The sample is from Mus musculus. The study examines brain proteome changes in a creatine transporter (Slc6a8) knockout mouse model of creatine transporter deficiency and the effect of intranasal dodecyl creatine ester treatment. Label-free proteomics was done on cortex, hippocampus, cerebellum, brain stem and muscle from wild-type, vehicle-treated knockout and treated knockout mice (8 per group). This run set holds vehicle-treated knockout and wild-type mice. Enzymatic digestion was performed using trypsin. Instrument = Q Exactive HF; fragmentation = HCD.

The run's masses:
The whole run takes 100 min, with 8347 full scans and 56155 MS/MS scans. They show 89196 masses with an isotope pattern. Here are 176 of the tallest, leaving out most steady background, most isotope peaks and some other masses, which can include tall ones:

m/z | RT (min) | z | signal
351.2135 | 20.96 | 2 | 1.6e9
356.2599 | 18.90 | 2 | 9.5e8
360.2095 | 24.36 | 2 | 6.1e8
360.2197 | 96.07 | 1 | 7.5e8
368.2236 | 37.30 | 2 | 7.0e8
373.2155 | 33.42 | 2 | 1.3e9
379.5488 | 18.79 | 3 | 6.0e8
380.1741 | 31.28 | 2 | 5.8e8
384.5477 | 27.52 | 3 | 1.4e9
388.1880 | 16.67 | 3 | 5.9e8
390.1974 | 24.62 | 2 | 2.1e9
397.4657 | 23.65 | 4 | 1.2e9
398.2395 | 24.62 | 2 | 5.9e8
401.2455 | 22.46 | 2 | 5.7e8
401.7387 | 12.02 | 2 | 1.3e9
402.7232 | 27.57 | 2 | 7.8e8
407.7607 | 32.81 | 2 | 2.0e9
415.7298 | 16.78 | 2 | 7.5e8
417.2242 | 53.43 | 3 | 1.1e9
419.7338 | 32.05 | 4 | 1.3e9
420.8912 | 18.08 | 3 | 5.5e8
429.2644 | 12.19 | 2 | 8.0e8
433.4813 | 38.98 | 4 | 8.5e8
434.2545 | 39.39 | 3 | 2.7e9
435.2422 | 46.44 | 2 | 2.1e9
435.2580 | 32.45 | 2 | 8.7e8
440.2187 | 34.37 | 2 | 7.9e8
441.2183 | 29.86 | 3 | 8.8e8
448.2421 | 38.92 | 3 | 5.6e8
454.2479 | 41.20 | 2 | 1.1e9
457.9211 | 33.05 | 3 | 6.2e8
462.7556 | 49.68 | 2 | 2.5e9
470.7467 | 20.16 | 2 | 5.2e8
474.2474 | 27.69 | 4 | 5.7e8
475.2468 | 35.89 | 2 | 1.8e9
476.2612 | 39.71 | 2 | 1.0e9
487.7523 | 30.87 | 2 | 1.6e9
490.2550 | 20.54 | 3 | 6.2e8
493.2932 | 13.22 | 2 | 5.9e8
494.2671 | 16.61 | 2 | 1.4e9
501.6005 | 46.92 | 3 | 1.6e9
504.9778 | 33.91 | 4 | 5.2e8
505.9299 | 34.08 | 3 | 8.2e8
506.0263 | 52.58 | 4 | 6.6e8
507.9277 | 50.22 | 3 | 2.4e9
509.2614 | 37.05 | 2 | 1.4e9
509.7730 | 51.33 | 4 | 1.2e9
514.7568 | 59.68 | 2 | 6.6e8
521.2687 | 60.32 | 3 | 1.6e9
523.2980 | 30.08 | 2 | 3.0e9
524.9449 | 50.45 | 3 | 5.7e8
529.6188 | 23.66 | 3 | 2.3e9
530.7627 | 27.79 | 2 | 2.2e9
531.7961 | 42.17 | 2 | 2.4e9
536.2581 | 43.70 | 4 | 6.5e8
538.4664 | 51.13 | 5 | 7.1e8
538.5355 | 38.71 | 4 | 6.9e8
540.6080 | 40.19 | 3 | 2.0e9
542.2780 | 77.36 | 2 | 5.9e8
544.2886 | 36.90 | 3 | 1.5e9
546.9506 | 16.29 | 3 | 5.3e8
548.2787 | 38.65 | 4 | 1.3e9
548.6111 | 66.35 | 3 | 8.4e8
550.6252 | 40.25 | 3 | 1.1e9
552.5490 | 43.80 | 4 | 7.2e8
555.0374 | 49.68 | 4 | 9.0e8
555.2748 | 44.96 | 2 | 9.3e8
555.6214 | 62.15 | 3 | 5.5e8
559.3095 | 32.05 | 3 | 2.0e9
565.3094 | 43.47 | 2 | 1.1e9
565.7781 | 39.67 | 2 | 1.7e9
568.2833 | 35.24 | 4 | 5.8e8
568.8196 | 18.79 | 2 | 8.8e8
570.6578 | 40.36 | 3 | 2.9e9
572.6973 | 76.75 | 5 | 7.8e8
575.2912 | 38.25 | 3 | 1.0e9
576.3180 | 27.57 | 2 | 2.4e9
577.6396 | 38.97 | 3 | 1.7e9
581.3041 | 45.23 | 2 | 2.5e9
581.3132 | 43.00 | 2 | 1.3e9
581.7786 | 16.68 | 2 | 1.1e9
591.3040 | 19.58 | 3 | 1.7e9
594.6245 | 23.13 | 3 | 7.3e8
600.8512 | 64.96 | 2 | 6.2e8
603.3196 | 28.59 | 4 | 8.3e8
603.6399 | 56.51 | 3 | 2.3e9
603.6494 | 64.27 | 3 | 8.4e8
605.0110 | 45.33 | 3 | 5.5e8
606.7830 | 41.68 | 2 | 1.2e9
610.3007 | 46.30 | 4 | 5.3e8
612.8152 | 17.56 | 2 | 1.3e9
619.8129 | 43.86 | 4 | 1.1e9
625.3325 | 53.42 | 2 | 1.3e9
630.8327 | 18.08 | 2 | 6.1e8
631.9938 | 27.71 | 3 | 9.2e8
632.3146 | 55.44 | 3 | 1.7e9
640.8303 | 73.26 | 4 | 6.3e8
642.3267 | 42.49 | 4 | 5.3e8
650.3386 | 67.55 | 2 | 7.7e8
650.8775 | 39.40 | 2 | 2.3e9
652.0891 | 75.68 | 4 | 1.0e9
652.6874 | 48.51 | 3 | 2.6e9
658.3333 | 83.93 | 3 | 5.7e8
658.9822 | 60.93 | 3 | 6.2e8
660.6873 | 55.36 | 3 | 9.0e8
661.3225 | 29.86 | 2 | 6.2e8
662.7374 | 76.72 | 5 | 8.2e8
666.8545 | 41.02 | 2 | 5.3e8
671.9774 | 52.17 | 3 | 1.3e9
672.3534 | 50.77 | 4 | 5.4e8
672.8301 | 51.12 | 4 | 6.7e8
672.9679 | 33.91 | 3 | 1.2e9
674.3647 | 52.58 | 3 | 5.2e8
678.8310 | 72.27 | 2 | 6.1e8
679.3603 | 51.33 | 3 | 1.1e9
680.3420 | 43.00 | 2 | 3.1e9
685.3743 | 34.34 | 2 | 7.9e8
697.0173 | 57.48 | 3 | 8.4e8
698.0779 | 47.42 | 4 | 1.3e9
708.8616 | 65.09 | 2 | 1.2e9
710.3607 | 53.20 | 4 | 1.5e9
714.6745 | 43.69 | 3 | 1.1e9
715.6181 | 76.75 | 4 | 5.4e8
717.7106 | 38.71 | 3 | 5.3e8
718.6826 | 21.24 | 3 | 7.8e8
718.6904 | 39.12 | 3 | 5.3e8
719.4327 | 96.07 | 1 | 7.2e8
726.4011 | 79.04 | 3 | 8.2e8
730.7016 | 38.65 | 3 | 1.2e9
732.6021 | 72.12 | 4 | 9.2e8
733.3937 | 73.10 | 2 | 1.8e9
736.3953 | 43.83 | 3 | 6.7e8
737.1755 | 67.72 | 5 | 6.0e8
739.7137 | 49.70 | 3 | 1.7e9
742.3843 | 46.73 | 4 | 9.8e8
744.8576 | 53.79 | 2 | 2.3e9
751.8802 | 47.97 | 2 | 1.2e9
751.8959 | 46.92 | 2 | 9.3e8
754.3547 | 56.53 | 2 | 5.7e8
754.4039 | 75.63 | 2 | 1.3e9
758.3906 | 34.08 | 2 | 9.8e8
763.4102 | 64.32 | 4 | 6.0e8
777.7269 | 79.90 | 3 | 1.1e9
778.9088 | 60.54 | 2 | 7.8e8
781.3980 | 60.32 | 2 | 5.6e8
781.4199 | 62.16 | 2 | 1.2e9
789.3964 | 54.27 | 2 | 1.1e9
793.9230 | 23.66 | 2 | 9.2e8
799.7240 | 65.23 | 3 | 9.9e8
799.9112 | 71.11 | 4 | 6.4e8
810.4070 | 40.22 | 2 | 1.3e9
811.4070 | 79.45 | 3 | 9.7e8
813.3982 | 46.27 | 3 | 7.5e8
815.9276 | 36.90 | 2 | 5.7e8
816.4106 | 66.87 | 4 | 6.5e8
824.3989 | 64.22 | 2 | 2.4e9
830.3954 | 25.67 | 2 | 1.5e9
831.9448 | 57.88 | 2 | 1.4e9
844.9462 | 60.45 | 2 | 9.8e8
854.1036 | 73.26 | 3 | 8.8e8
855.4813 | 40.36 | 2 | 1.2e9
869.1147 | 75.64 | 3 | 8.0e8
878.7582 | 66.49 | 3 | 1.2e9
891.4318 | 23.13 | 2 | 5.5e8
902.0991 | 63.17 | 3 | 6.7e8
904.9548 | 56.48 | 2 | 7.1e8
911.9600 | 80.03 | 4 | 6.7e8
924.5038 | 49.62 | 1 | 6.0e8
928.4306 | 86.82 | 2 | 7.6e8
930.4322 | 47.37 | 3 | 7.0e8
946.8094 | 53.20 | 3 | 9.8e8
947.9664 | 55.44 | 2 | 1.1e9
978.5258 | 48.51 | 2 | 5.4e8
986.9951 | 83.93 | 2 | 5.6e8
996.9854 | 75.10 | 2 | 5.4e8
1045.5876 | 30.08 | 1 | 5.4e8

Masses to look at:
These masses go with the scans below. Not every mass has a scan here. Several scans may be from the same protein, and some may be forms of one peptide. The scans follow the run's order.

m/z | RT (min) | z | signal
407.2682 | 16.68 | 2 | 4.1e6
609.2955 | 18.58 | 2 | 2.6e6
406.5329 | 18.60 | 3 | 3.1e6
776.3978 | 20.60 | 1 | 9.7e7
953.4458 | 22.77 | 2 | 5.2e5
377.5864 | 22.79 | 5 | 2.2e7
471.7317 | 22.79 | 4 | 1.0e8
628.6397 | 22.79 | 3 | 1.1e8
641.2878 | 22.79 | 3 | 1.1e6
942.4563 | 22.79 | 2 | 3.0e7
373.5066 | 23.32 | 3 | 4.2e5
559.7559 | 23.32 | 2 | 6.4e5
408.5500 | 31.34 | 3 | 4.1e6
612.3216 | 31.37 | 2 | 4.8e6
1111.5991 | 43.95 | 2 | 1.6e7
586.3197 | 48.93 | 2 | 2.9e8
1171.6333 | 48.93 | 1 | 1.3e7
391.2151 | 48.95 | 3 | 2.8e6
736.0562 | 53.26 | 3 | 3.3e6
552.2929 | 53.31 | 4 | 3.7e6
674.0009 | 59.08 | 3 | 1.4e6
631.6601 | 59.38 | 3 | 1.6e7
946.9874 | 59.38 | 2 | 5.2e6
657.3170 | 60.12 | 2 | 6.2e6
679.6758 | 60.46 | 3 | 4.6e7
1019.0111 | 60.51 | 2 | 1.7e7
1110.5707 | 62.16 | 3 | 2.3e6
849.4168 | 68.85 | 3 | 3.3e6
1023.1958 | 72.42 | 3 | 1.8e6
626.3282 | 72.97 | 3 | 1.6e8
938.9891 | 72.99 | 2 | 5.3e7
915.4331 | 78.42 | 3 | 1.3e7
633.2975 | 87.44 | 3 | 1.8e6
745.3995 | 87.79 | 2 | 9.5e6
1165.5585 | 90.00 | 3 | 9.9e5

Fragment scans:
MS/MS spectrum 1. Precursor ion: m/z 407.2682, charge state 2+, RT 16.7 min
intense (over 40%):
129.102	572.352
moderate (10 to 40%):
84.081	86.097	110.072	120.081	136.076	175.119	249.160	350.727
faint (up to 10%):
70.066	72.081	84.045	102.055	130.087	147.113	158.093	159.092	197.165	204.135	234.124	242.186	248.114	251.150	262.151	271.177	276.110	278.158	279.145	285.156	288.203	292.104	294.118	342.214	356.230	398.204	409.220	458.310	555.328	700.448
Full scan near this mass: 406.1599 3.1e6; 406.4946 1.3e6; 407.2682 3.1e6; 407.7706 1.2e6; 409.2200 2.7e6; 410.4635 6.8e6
First choice: IKNGILR [very strong, 99%]
Assigned peaks: y5+ = 572.35; L/I immonium = 86.10; y6++ = 350.73; K-NH3 immonium = 84.08; y1+ = 175.12; y4+ = 458.31; y6-NH3++ = 342.21; b2+ = 242.19; y6+ = 700.45; y5-NH3+ = 555.33; int. NGI = 285.16; y2-NH3+ = 271.18; y1-NH3+ = 158.09; y2+ = 288.20; b3+ = 356.23

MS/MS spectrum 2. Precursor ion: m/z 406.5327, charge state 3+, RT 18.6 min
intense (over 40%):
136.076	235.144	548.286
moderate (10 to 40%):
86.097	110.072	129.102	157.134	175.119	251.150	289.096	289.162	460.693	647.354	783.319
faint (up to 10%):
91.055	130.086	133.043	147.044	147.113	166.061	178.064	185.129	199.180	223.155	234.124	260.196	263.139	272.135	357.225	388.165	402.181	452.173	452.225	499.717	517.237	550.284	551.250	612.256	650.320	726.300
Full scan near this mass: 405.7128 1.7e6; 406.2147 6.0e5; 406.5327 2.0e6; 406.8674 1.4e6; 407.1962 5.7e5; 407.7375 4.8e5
First choice: ALLHGNC[+57.0215]YNR [very strong, 99%]
Assigned peaks: Y immonium = 136.08; L/I immonium = 86.10; a2+ = 157.13; y6+ = 783.32; y7++ = 460.69; int. LH = 251.15; H immonium = 110.07; y2+ = 289.16; y1+ = 175.12; C(cam) immonium = 133.04; y8++ = 517.24; y3+ = 452.23; b2+ = 185.13; int. LH-CO = 223.16; y4+ = 612.26; y5+ = 726.30; y2-NH3+ = 272.14

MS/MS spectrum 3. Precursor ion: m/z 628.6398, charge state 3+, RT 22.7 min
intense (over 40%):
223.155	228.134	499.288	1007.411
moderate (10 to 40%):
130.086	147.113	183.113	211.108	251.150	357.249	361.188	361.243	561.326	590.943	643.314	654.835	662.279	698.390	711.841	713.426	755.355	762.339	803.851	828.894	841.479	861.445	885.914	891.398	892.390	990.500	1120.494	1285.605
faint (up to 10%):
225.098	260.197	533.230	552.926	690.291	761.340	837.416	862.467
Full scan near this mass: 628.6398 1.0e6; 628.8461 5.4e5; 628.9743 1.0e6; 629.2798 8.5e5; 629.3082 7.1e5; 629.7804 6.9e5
First choice: LNFSHGTHEYHAETIK [very strong, 99%]
Assigned peaks: b2+ = 228.13; y14++ = 828.89; y1+ = 147.11; y13++ = 755.36; y7+ = 861.45; y15++ = 885.91; y12++ = 711.84; y1-NH3+ = 130.09; y11++ = 643.31; y5+ = 561.33; b14-H2O++ = 803.85; y6+ = 698.39; y8+ = 990.50; b2-NH3+ = 211.11; y3+ = 361.24; y11+ = 1285.61; y15+++ = 590.94; b13++ = 762.34; y14+++ = 552.93; y2+ = 260.20
Apparently also in the isolation window: HIDMVEGDEGR/2 at m/z 629.28, with b2+ = 251.15; y5+ = 533.23; y7+ = 761.34; y9+ = 1007.41; y10+ = 1120.49

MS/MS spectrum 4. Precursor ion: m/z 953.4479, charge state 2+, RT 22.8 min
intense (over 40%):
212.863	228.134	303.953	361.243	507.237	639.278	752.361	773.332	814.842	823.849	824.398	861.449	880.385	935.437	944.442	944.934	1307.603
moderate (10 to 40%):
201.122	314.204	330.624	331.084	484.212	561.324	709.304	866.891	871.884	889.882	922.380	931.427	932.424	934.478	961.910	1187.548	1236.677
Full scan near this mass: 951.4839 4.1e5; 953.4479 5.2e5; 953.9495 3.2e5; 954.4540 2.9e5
First choice: LNFSHGTHEYHAETIK plus a sodium ion in place of a proton (+21.982 Da), site not determined [weak, 40%] or other [weak, 60%]
Assigned peaks: precursor-NH3++ = 944.93; b14-H2O++ = 814.84; y11+ = 1307.60; precursor-H2O++ = 944.44; b13++ = 773.33; b15++ = 880.39; b2+ = 228.13; y7+ = 861.45; y3+ = 361.24; b14++ = 823.85; b6-NH3+ = 639.28; y5+ = 561.32; b15-NH3++ = 871.88

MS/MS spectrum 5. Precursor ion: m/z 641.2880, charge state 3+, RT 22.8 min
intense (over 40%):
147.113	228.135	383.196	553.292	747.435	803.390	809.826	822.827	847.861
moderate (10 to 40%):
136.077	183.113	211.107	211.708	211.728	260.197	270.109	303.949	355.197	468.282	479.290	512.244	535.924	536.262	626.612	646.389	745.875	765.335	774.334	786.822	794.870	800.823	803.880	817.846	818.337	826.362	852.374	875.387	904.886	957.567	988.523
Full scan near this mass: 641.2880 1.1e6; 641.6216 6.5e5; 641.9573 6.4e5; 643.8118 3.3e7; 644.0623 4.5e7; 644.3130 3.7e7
First choice: LNFSHGTHEYHAETIK + a calcium ion in place of two protons (+37.947 Da) (site open) [weak, 40%] or other [weak, 60%]
Assigned peaks: y1+ = 147.11; b14-H2O++ = 822.83; b2+ = 228.14; y14++ = 847.86; y2+ = 260.20; y13++ = 774.33; y15++ = 904.89; b2-NH3+ = 211.11; Y immonium = 136.08

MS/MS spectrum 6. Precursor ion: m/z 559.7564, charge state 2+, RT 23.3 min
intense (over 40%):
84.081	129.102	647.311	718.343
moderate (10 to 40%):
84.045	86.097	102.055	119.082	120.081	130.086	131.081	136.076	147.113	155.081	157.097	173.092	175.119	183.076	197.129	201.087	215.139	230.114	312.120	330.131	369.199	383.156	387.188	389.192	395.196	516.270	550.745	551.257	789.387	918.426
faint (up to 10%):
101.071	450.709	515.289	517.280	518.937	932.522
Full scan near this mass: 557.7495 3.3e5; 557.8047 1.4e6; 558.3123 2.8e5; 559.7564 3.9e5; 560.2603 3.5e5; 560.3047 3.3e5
First choice: EAEAAMFH[+57.0215]R [strong, 90%]
Assigned peaks: y4+ = 647.31; y5+ = 718.34; y3+ = 516.27; y1+ = 175.12; y6+ = 789.39; a2+ = 173.09; b2+ = 201.09; F immonium = 120.08; a1+ = 102.06; b2-H2O+ = 183.08; b3-H2O+ = 312.12; precursor-H2O++ = 550.75; E-H2O immonium = 84.05; y2+ = 369.20; b4-H2O+ = 383.16; y7+ = 918.43; y6++ = 395.20; b3+ = 330.13; y7-H2O++ = 450.71

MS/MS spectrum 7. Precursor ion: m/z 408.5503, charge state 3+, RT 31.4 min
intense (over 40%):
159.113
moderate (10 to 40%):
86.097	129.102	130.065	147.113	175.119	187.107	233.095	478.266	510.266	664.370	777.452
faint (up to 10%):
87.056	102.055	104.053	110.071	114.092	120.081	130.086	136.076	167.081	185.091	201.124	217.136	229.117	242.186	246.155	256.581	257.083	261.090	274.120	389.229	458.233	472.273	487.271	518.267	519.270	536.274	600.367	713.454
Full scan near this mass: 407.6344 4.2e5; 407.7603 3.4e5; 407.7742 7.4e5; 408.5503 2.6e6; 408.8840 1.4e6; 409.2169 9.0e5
First choice: SVEMLKEM[+15.9949]IK [very strong, 99%]
Assigned peaks: a2+ = 159.11; y1-H2O+ = 129.10; L/I immonium = 86.10; y8-H2O++ = 510.27; y1+ = 147.11; y5+ = 664.37; int. EM-CO = 233.10; y6+ = 777.45; b2+ = 187.11; y1-NH3+ = 130.09; y4+ = 536.27; y8++ = 519.27; y5-CH4SO+ = 600.37; y6-CH4SO+ = 713.45; int. EM = 261.09; y6++ = 389.23; y8-CH4SO++ = 487.27; y2-H2O+ = 242.19; int. VE = 229.12; y4-CH4SO+ = 472.27; E immonium = 102.06; M immonium = 104.05; y4-H2O+ = 518.27; int. VE-CO = 201.12

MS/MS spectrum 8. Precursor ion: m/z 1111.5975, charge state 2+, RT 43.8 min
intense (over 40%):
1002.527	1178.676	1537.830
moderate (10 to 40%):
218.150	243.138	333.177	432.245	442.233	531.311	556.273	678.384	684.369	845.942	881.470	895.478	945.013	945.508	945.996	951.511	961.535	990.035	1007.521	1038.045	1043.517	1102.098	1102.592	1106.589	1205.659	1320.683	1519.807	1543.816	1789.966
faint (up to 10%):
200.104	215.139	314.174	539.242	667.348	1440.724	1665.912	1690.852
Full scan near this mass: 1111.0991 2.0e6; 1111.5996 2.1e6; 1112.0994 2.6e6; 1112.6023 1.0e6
First choice: IEAQNKPFDAKTSVFVAEPK at M+3 [moderate, 65%] or other [very weak, 35%]
Assigned peaks: b9+ = 1043.52; b2+ = 243.14; b4+ = 442.23; b6+ = 684.37; y17-NH3++ M+1 = 945.51; b5+ = 556.27; y17-NH3++ = 945.01; b6-NH3+ = 667.35; a2+ = 215.14; b5-NH3+ = 539.24; b3+ = 314.17

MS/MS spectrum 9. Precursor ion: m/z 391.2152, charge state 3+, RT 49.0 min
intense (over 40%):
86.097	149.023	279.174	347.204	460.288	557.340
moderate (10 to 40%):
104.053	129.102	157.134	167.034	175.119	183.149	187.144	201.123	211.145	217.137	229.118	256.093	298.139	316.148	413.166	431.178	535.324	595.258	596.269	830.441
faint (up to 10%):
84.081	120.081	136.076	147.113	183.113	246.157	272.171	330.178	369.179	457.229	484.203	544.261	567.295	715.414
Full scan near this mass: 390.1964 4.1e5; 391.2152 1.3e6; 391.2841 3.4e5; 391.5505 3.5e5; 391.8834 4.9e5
First choice: LDIDSAPITAR [very strong, 99%]
Assigned peaks: L/I immonium = 86.10; y3+ = 347.20; y5+ = 557.34; y4+ = 460.29; y5++ = 279.17; int. PI-CO = 183.15; a2+ = 201.12; y1+ = 175.12; b2+ = 229.12; y8+ = 830.44; int. DIDS = 431.18; int. IDS-H2O = 298.14; int. PI = 211.15; int. IDS = 316.15; y7+ = 715.41; y3-NH3+ = 330.18; y2+ = 246.16; b5+ = 544.26; b4+ = 457.23

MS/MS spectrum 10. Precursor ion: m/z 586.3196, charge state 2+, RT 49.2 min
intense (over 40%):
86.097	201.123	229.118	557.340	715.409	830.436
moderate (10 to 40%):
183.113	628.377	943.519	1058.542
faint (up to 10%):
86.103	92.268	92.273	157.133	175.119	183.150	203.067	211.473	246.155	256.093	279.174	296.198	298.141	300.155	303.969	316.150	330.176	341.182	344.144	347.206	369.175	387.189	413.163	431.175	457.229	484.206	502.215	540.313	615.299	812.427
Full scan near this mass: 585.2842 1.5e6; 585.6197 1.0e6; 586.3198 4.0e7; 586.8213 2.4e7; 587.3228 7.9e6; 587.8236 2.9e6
The same neutral mass as scan 9, at another charge and at about the same time. Shared peaks include that scan's b4+, y1+, y2+, y3+, y5+, y5++, y7+ and y8+.
First choice: LDIDSAPITAR [very strong, 99%]
Assigned peaks: y5+ = 557.34; L/I immonium = 86.10; y8+ = 830.44; y7+ = 715.41; b2+ = 229.12; a2+ = 201.12; y9+ = 943.52; y6+ = 628.38; y10+ = 1058.54; y1+ = 175.12; y3+ = 347.21; int. IDS = 316.15; int. DID = 344.14; y5-NH3+ = 540.31; y5++ = 279.17; y8-H2O+ = 812.43; y2+ = 246.16; int. IDS-H2O = 298.14; b4+ = 457.23; y3-NH3+ = 330.18; int. DIDS = 431.18; int. DS = 203.07; int. IDSA = 387.19; b6+ = 615.30

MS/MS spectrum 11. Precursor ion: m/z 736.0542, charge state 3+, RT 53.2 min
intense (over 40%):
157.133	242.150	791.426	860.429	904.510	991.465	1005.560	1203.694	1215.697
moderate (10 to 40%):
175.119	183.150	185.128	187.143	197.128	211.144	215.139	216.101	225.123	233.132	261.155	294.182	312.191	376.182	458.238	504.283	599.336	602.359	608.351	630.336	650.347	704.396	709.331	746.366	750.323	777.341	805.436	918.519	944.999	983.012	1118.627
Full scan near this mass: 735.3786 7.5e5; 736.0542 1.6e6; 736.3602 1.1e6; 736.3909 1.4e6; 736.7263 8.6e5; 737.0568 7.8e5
First choice: LQGGKDFNMPLTISSLKDGGK [very strong, 99%]
Assigned peaks: y8+ = 791.43; y10+ = 1005.56; b9+ = 991.47; y12+ = 1215.70; y9+ = 904.51; b2+ = 242.15; b8+ = 860.43; y7+ = 704.40; y3+ = 261.16; int. LT = 215.14; b2-NH3+ = 225.12; int. PLT-H2O = 294.18; int. PL-CO = 183.15; y12++ = 608.35; y4+ = 376.18; int. PLT = 312.19; int. LT-CO = 187.14; y5+ = 504.28; y19++ = 983.01; int. LT-H2O = 197.13; int. PL = 211.14; int. PLTISS = 599.34

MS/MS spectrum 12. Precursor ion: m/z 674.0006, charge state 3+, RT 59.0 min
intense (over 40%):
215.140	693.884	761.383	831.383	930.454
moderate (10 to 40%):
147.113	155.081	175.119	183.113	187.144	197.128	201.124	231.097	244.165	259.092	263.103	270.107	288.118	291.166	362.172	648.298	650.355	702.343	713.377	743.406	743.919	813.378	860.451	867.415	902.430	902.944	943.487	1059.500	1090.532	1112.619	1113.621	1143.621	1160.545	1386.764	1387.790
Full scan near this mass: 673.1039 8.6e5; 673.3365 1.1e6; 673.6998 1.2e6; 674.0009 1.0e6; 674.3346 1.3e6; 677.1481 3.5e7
First choice: EKGADFLVTEVEN[-17.0265]GGSLGSK [very weak, 35%] or other [moderate, 65%]
Assigned peaks: y9+ = 831.38; y10+ = 930.45; b7+ = 761.38; y8+ = 702.34; y12+ = 1160.55; y11+ = 1059.50; int. TE = 231.10; int. VT = 201.12; y3+ = 291.17; b8+ = 860.45; int. VT-H2O = 183.11; int. DF = 263.10; y9-H2O+ = 813.38; b9-H2O+ = 943.49; b10+ = 1090.53; y1+ = 147.11; b6+ = 648.30

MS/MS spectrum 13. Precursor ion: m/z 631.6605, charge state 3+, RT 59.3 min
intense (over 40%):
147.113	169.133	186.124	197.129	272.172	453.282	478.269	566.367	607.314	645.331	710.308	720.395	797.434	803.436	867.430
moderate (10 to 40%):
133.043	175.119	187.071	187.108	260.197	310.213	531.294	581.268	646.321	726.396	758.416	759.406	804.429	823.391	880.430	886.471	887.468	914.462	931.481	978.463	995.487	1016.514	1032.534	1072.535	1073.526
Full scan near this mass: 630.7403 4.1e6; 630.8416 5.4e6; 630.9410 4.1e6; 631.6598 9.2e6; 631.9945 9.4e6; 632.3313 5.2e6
First choice: AGKPVIC[+57.0215]ATQM[+15.9949]LESMIK [very strong, 99%]
Assigned peaks: b6+ = 566.37; y6+ = 720.40; y7+ = 867.43; y4+ = 478.27; y1+ = 147.11; y5+ = 607.31; b5+ = 453.28; y7-CH4SO+ = 803.44; b8+ = 797.43; C(cam) immonium = 133.04; b7+ = 726.40; y2+ = 260.20; int. PVI = 310.21; y8-NH3+ = 978.46; y8+ = 995.49; y9-CH4SO+ = 1032.53
Apparently also in the isolation window: HADSVAELGEQIDNLQR/3 at m/z 632.31, with y1+ = 175.12; b6+ = 581.27; y5+ = 645.33; b7+ = 710.31; y6+ = 758.42; b8+ = 823.39; y7+ = 886.47; y9+ = 1072.54

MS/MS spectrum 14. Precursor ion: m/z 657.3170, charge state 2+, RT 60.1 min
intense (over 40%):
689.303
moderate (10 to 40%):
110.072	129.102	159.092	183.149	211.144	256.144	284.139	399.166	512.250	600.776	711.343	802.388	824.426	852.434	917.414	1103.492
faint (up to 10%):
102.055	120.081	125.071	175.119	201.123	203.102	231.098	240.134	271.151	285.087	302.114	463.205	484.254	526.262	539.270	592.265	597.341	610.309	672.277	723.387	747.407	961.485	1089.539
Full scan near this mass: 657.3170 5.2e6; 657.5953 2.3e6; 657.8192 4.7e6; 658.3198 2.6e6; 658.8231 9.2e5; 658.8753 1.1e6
First choice: LPWDIPEQC[+57.0215]R [very strong, 99%]
Assigned peaks: y5+ = 689.30; y7+ = 917.41; int. PWD = 399.17; y8+ = 1103.49; y6+ = 802.39; b4+ = 512.25; a2+ = 183.15; int. PW = 284.14; y9++ = 600.78; W immonium = 159.09; int. PW-CO = 256.14; b2+ = 211.14; a4+ = 484.25; int. WD = 302.11; y3+ = 463.21; y1+ = 175.12; y5-NH3+ = 672.28; b8-H2O+ = 961.49; E immonium = 102.06; y9-NH3++ = 592.27

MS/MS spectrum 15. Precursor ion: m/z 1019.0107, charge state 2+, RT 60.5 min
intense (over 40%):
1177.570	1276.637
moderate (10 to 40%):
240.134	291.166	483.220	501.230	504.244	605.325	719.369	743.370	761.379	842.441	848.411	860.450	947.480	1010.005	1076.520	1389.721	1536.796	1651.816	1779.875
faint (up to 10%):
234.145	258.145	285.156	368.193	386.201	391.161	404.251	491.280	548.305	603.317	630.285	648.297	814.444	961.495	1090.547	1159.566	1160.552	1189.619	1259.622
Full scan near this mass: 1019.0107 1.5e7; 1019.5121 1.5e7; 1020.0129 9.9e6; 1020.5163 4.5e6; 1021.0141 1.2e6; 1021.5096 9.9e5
First choice: EKGADFLVTEVENGGSLGSK [very strong, 99%]
Assigned peaks: y12+ = 1177.57; y13+ = 1276.64; y14+ = 1389.72; y10+ = 947.48; y9+ = 848.41; b2-H2O+ = 240.13; y11+ = 1076.52; y15+ = 1536.80; precursor-H2O++ = 1010.01; b8+ = 860.45; y8+ = 719.37; b5-H2O+ = 483.22; y18+ = 1779.88; b7-H2O+ = 743.37; y7+ = 605.33; y3+ = 291.17; y16+ = 1651.82; b5+ = 501.23; b7+ = 761.38; b8-H2O+ = 842.44; b6-H2O+ = 630.29; b2+ = 258.15; y4+ = 404.25; y12-H2O+ = 1159.57; b11+ = 1189.62; y12-NH3+ = 1160.55; y5+ = 491.28; b10+ = 1090.55; b6+ = 648.30; b4-H2O+ = 368.19; b4+ = 386.20; y2+ = 234.15; y6+ = 548.31; b9+ = 961.50; int. GADF = 391.16; y13-NH3+ = 1259.62

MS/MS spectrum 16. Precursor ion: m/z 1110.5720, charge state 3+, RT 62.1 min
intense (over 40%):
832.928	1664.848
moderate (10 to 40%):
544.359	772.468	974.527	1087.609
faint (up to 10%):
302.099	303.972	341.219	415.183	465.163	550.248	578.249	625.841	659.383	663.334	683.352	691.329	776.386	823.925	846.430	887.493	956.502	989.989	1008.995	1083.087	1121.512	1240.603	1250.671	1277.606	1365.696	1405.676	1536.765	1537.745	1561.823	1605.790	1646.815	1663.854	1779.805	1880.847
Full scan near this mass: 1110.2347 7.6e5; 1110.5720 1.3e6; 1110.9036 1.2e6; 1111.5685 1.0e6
First choice: no confident match

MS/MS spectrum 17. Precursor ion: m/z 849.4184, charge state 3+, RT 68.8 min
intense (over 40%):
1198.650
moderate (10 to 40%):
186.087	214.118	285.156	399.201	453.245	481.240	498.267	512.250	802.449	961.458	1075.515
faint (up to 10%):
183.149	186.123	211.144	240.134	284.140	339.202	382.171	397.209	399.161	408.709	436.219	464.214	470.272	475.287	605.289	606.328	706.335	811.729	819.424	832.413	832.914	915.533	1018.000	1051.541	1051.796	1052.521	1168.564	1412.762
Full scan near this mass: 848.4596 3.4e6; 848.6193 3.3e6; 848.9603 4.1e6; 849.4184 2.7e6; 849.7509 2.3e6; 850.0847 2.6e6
First choice: LPWDIPEQC[+57.0215]REAIENSYQVAK [strong, 90%]
Assigned peaks: y16++ = 961.46; b4+ = 512.25; y18++ = 1075.52; y17++ = 1018.00; b2+ = 211.14; a2+ = 183.15; y9+ = 1051.54
Apparently also in the isolation window: ANVNVPADIPVMLQSK/2 at m/z 848.46, with b2+ = 186.09; b3+ = 285.16; b4+ = 399.20; y4+ = 475.29; b5+ = 498.27; y5+ = 606.33; y7+ = 802.45; y8+ = 915.53; y11+ = 1198.65

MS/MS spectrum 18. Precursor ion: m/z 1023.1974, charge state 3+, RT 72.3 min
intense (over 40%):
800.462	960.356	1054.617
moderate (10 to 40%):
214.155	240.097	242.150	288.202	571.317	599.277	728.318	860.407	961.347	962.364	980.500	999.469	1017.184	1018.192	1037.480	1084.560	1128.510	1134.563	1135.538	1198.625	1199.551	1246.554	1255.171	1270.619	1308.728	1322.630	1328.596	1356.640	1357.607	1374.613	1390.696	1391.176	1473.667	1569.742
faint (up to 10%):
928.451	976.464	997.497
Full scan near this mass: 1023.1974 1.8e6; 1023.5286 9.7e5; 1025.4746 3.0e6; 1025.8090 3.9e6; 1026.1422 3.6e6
First choice: EATESFASDPILYRPVAVALDTKGPEIR plus a sodium ion in place of a proton (+21.982 Da), site not determined [weak, 40%] or KQLEVEKLELQSALEEAEASLEHEEGK at M+1 [very weak, 25%] or other [very weak, 35%]
More than one sequence is compatible with the scan.
Assigned peaks under the best match: y19++ = 1054.62; b9+ = 960.36; y7+ = 800.46; y2+ = 288.20; precursor-H2O+++ = 1017.18; b21++ = 1134.56; y5+ = 571.32; b26++ = 1390.70; int. AVA = 242.15; b18-NH3++ = 976.46

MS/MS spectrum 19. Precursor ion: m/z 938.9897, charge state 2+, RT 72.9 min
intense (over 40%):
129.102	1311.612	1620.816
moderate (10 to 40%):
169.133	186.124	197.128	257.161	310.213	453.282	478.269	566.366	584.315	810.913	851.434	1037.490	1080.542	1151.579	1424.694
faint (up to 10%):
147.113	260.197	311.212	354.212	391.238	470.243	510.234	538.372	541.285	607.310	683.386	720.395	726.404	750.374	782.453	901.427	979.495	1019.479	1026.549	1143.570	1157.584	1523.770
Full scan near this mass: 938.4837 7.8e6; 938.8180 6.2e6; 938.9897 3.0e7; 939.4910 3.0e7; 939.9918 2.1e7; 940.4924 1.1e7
Compared with scan 13, the neutral mass is about 15.99 Da lighter. Recurring here: scan 13's b5+, b6+, b7+, y1+, y2+, y4+, y5+ and y6+. Moved by the same mass: scan 13's y7+ to 851.43, y8+ to 979.50.
First choice: AGKPVIC[+57.0215]ATQMLESMIK [very strong, 99%]
Assigned peaks: y1-H2O+ = 129.10; y11+ = 1311.61; y14+ = 1620.82; y12+ = 1424.69; int. PV = 197.13; int. GK = 186.12; y10+ = 1151.58; b6+ = 566.37; b5+ = 453.28; int. PV-CO = 169.13; y9+ = 1080.54; y4+ = 478.27; y14++ = 810.91; int. PVI = 310.21; b3+ = 257.16; y7+ = 851.43; y1+ = 147.11; y2+ = 260.20; y13+ = 1523.77; y8+ = 979.50; y5+ = 607.31; y6+ = 720.40; b4+ = 354.21; b7+ = 726.40; int. PVIC[+57.0215] = 470.24; a6+ = 538.37; b11+ = 1157.58; b10+ = 1026.55; y3+ = 391.24

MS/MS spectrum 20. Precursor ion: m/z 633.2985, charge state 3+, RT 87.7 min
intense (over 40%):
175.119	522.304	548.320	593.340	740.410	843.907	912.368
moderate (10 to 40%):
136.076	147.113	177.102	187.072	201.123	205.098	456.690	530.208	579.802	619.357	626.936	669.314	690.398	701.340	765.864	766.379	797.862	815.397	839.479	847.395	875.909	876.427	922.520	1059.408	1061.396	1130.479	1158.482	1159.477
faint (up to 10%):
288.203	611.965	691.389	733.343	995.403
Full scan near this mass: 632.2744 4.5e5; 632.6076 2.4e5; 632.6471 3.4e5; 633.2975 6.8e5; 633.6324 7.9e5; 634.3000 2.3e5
First choice: FGVEQDVDM[+15.9949]VFASFIR + a sodium ion in place of a proton (+21.982 Da) (site open) [strong, 90%]
Assigned peaks: y6+ = 740.41; y5+ = 593.34; y15-CH4SO++ = 843.91; y4+ = 522.30; y1+ = 175.12; b8+ = 912.37; b2+ = 205.10; y15++ = 875.91; b9+ = 1059.41; y13-CH4SO++ = 765.86; y13++ = 797.86; y12-CH4SO++ = 701.34; y14-CH4SO++ = 815.40; y7+ = 839.48; y14++ = 847.40; a2+ = 177.10; b10+ M+1 = 1159.48; b10+ = 1158.48; a10+ = 1130.48; y11++ = 669.31; y8-CH4SO+ = 922.52; precursor-CH4SO+++ = 611.97; y12++ = 733.34; y2+ = 288.20; b9-CH4SO+ = 995.40

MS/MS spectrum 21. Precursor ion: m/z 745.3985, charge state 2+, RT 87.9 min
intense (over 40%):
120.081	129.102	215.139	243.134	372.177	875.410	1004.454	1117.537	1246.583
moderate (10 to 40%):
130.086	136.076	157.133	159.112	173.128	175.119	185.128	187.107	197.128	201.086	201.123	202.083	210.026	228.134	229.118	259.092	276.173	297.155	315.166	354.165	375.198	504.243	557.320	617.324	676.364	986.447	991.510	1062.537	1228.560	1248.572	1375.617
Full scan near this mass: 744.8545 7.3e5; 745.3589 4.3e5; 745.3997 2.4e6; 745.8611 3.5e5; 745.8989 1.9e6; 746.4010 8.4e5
First choice: VAQSLEVKGSRC[+57.0215]R [weak, 60%] or KGEITGEVRMPSGK at M+1 [very weak, 5%] or other [very weak, 35%]
More than one sequence is compatible with the scan.
Assigned peaks under the best match: y1+ = 175.12; y8+ = 991.51
Apparently also in the isolation window: IEELEEEIEAER/2 at m/z 744.86, with b2+ = 243.13; b3+ = 372.18; y3+ = 375.20; y4+ = 504.24; y5+ = 617.32; y7+ = 875.41; y8+ = 1004.45; y9+ = 1117.54; y10+ = 1246.58; y11+ = 1375.62

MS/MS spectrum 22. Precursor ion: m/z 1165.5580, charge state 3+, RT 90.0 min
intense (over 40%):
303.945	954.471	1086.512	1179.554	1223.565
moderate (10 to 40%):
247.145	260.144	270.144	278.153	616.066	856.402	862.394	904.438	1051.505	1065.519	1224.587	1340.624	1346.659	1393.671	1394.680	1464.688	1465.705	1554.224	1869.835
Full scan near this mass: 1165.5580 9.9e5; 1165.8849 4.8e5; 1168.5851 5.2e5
First choice: unassigned
Part of the spectrum fits: FRC[+57.0215]PETLFQPSFIGMESAGIHETTYNSIMK/3 at m/z 1164.55, with y2+ = 278.15; b7+ = 904.44; b8+ = 1051.51; y9+ = 1086.51; b9+ = 1179.55; y10+ = 1223.57; y12+ = 1393.67

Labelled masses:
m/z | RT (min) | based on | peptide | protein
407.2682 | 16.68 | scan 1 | IKNGILR | Cpt1b
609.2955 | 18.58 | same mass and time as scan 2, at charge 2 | ALLHGNC[+57.0215]YNR | Cpt1b
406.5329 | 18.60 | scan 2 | ALLHGNC[+57.0215]YNR | Cpt1b
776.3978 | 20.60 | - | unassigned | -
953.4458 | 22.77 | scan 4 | LNFSHGTHEYHAETIK with a sodium ion in place of a proton (+21.982 Da); the site is not settled (only a guess) | Pkm, if the peptide is right
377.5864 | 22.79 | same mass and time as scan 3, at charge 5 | LNFSHGTHEYHAETIK | Pkm
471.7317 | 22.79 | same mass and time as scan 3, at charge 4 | LNFSHGTHEYHAETIK | Pkm
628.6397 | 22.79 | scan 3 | LNFSHGTHEYHAETIK | Pkm
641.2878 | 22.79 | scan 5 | LNFSHGTHEYHAETIK with a calcium ion in place of two protons (+37.947 Da) (unlocalised) (only a guess) | Pkm, if the peptide is right
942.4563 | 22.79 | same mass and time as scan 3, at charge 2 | LNFSHGTHEYHAETIK | Pkm
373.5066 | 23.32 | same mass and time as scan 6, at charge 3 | EAEAAMFH[+57.0215]R | a variant or close relative of Pkm
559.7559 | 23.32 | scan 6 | EAEAAMFH[+57.0215]R | a variant or close relative of Pkm
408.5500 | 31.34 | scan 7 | SVEMLKEM[+15.9949]IK | Pkm
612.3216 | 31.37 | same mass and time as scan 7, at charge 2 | SVEMLKEM[+15.9949]IK | Pkm
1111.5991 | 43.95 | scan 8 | IEAQNKPFDAKTSVFVAEPK at M+3 (uncertain) | Myh8, if the peptide is right
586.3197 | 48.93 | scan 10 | LDIDSAPITAR | Pkm
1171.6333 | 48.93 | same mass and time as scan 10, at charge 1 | LDIDSAPITAR | Pkm
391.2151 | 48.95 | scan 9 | LDIDSAPITAR | Pkm
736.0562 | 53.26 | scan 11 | LQGGKDFNMPLTISSLKDGGK | Pdlim5
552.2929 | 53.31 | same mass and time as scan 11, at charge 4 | LQGGKDFNMPLTISSLKDGGK | Pdlim5
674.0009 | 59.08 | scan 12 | EKGADFLVTEVEN[-17.0265]GGSLGSK (only a guess) | Pkm, if the peptide is right
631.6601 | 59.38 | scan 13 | AGKPVIC[+57.0215]ATQM[+15.9949]LESMIK | Pkm
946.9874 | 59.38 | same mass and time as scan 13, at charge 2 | AGKPVIC[+57.0215]ATQM[+15.9949]LESMIK | Pkm
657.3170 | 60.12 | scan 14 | LPWDIPEQC[+57.0215]R | Cpt1b
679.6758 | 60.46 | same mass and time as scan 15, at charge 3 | EKGADFLVTEVENGGSLGSK | Pkm
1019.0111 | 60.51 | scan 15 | EKGADFLVTEVENGGSLGSK | Pkm
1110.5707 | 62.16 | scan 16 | unassigned | -
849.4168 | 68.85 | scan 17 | LPWDIPEQC[+57.0215]REAIENSYQVAK | Cpt1b
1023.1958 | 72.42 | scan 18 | EATESFASDPILYRPVAVALDTKGPEIR + a sodium ion in place of a proton (+21.982 Da) (site open) (only a guess) | Pkm, if the peptide is right
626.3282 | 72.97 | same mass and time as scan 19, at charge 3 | AGKPVIC[+57.0215]ATQMLESMIK | Pkm
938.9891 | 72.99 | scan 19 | AGKPVIC[+57.0215]ATQMLESMIK | Pkm
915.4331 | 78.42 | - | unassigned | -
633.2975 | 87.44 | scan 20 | FGVEQDVDM[+15.9949]VFASFIR plus a sodium ion in place of a proton (+21.982 Da), site not determined | Pkm
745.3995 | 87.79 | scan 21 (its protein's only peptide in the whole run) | VAQSLEVKGSRC[+57.0215]R (uncertain) | Sgo1, if the peptide is right (rests on one peptide)
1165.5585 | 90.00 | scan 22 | unassigned | -

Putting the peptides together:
- Scans 1, 2, 14 and 17: 4 peptides of Carnitine O-palmitoyltransferase 1, muscle isoform (Cpt1b, Q924X2). These scans cover residues 46-52, 442-451 and 518-538 of its 772 residues.
- Scans 3, 6, 7, 9, 10, 13, 15, 19 and 20: 7 peptides of Pyruvate kinase PKM (Pkm, P52480) or of its close relatives. Scans 4, 5, 12 and 18 may belong here too.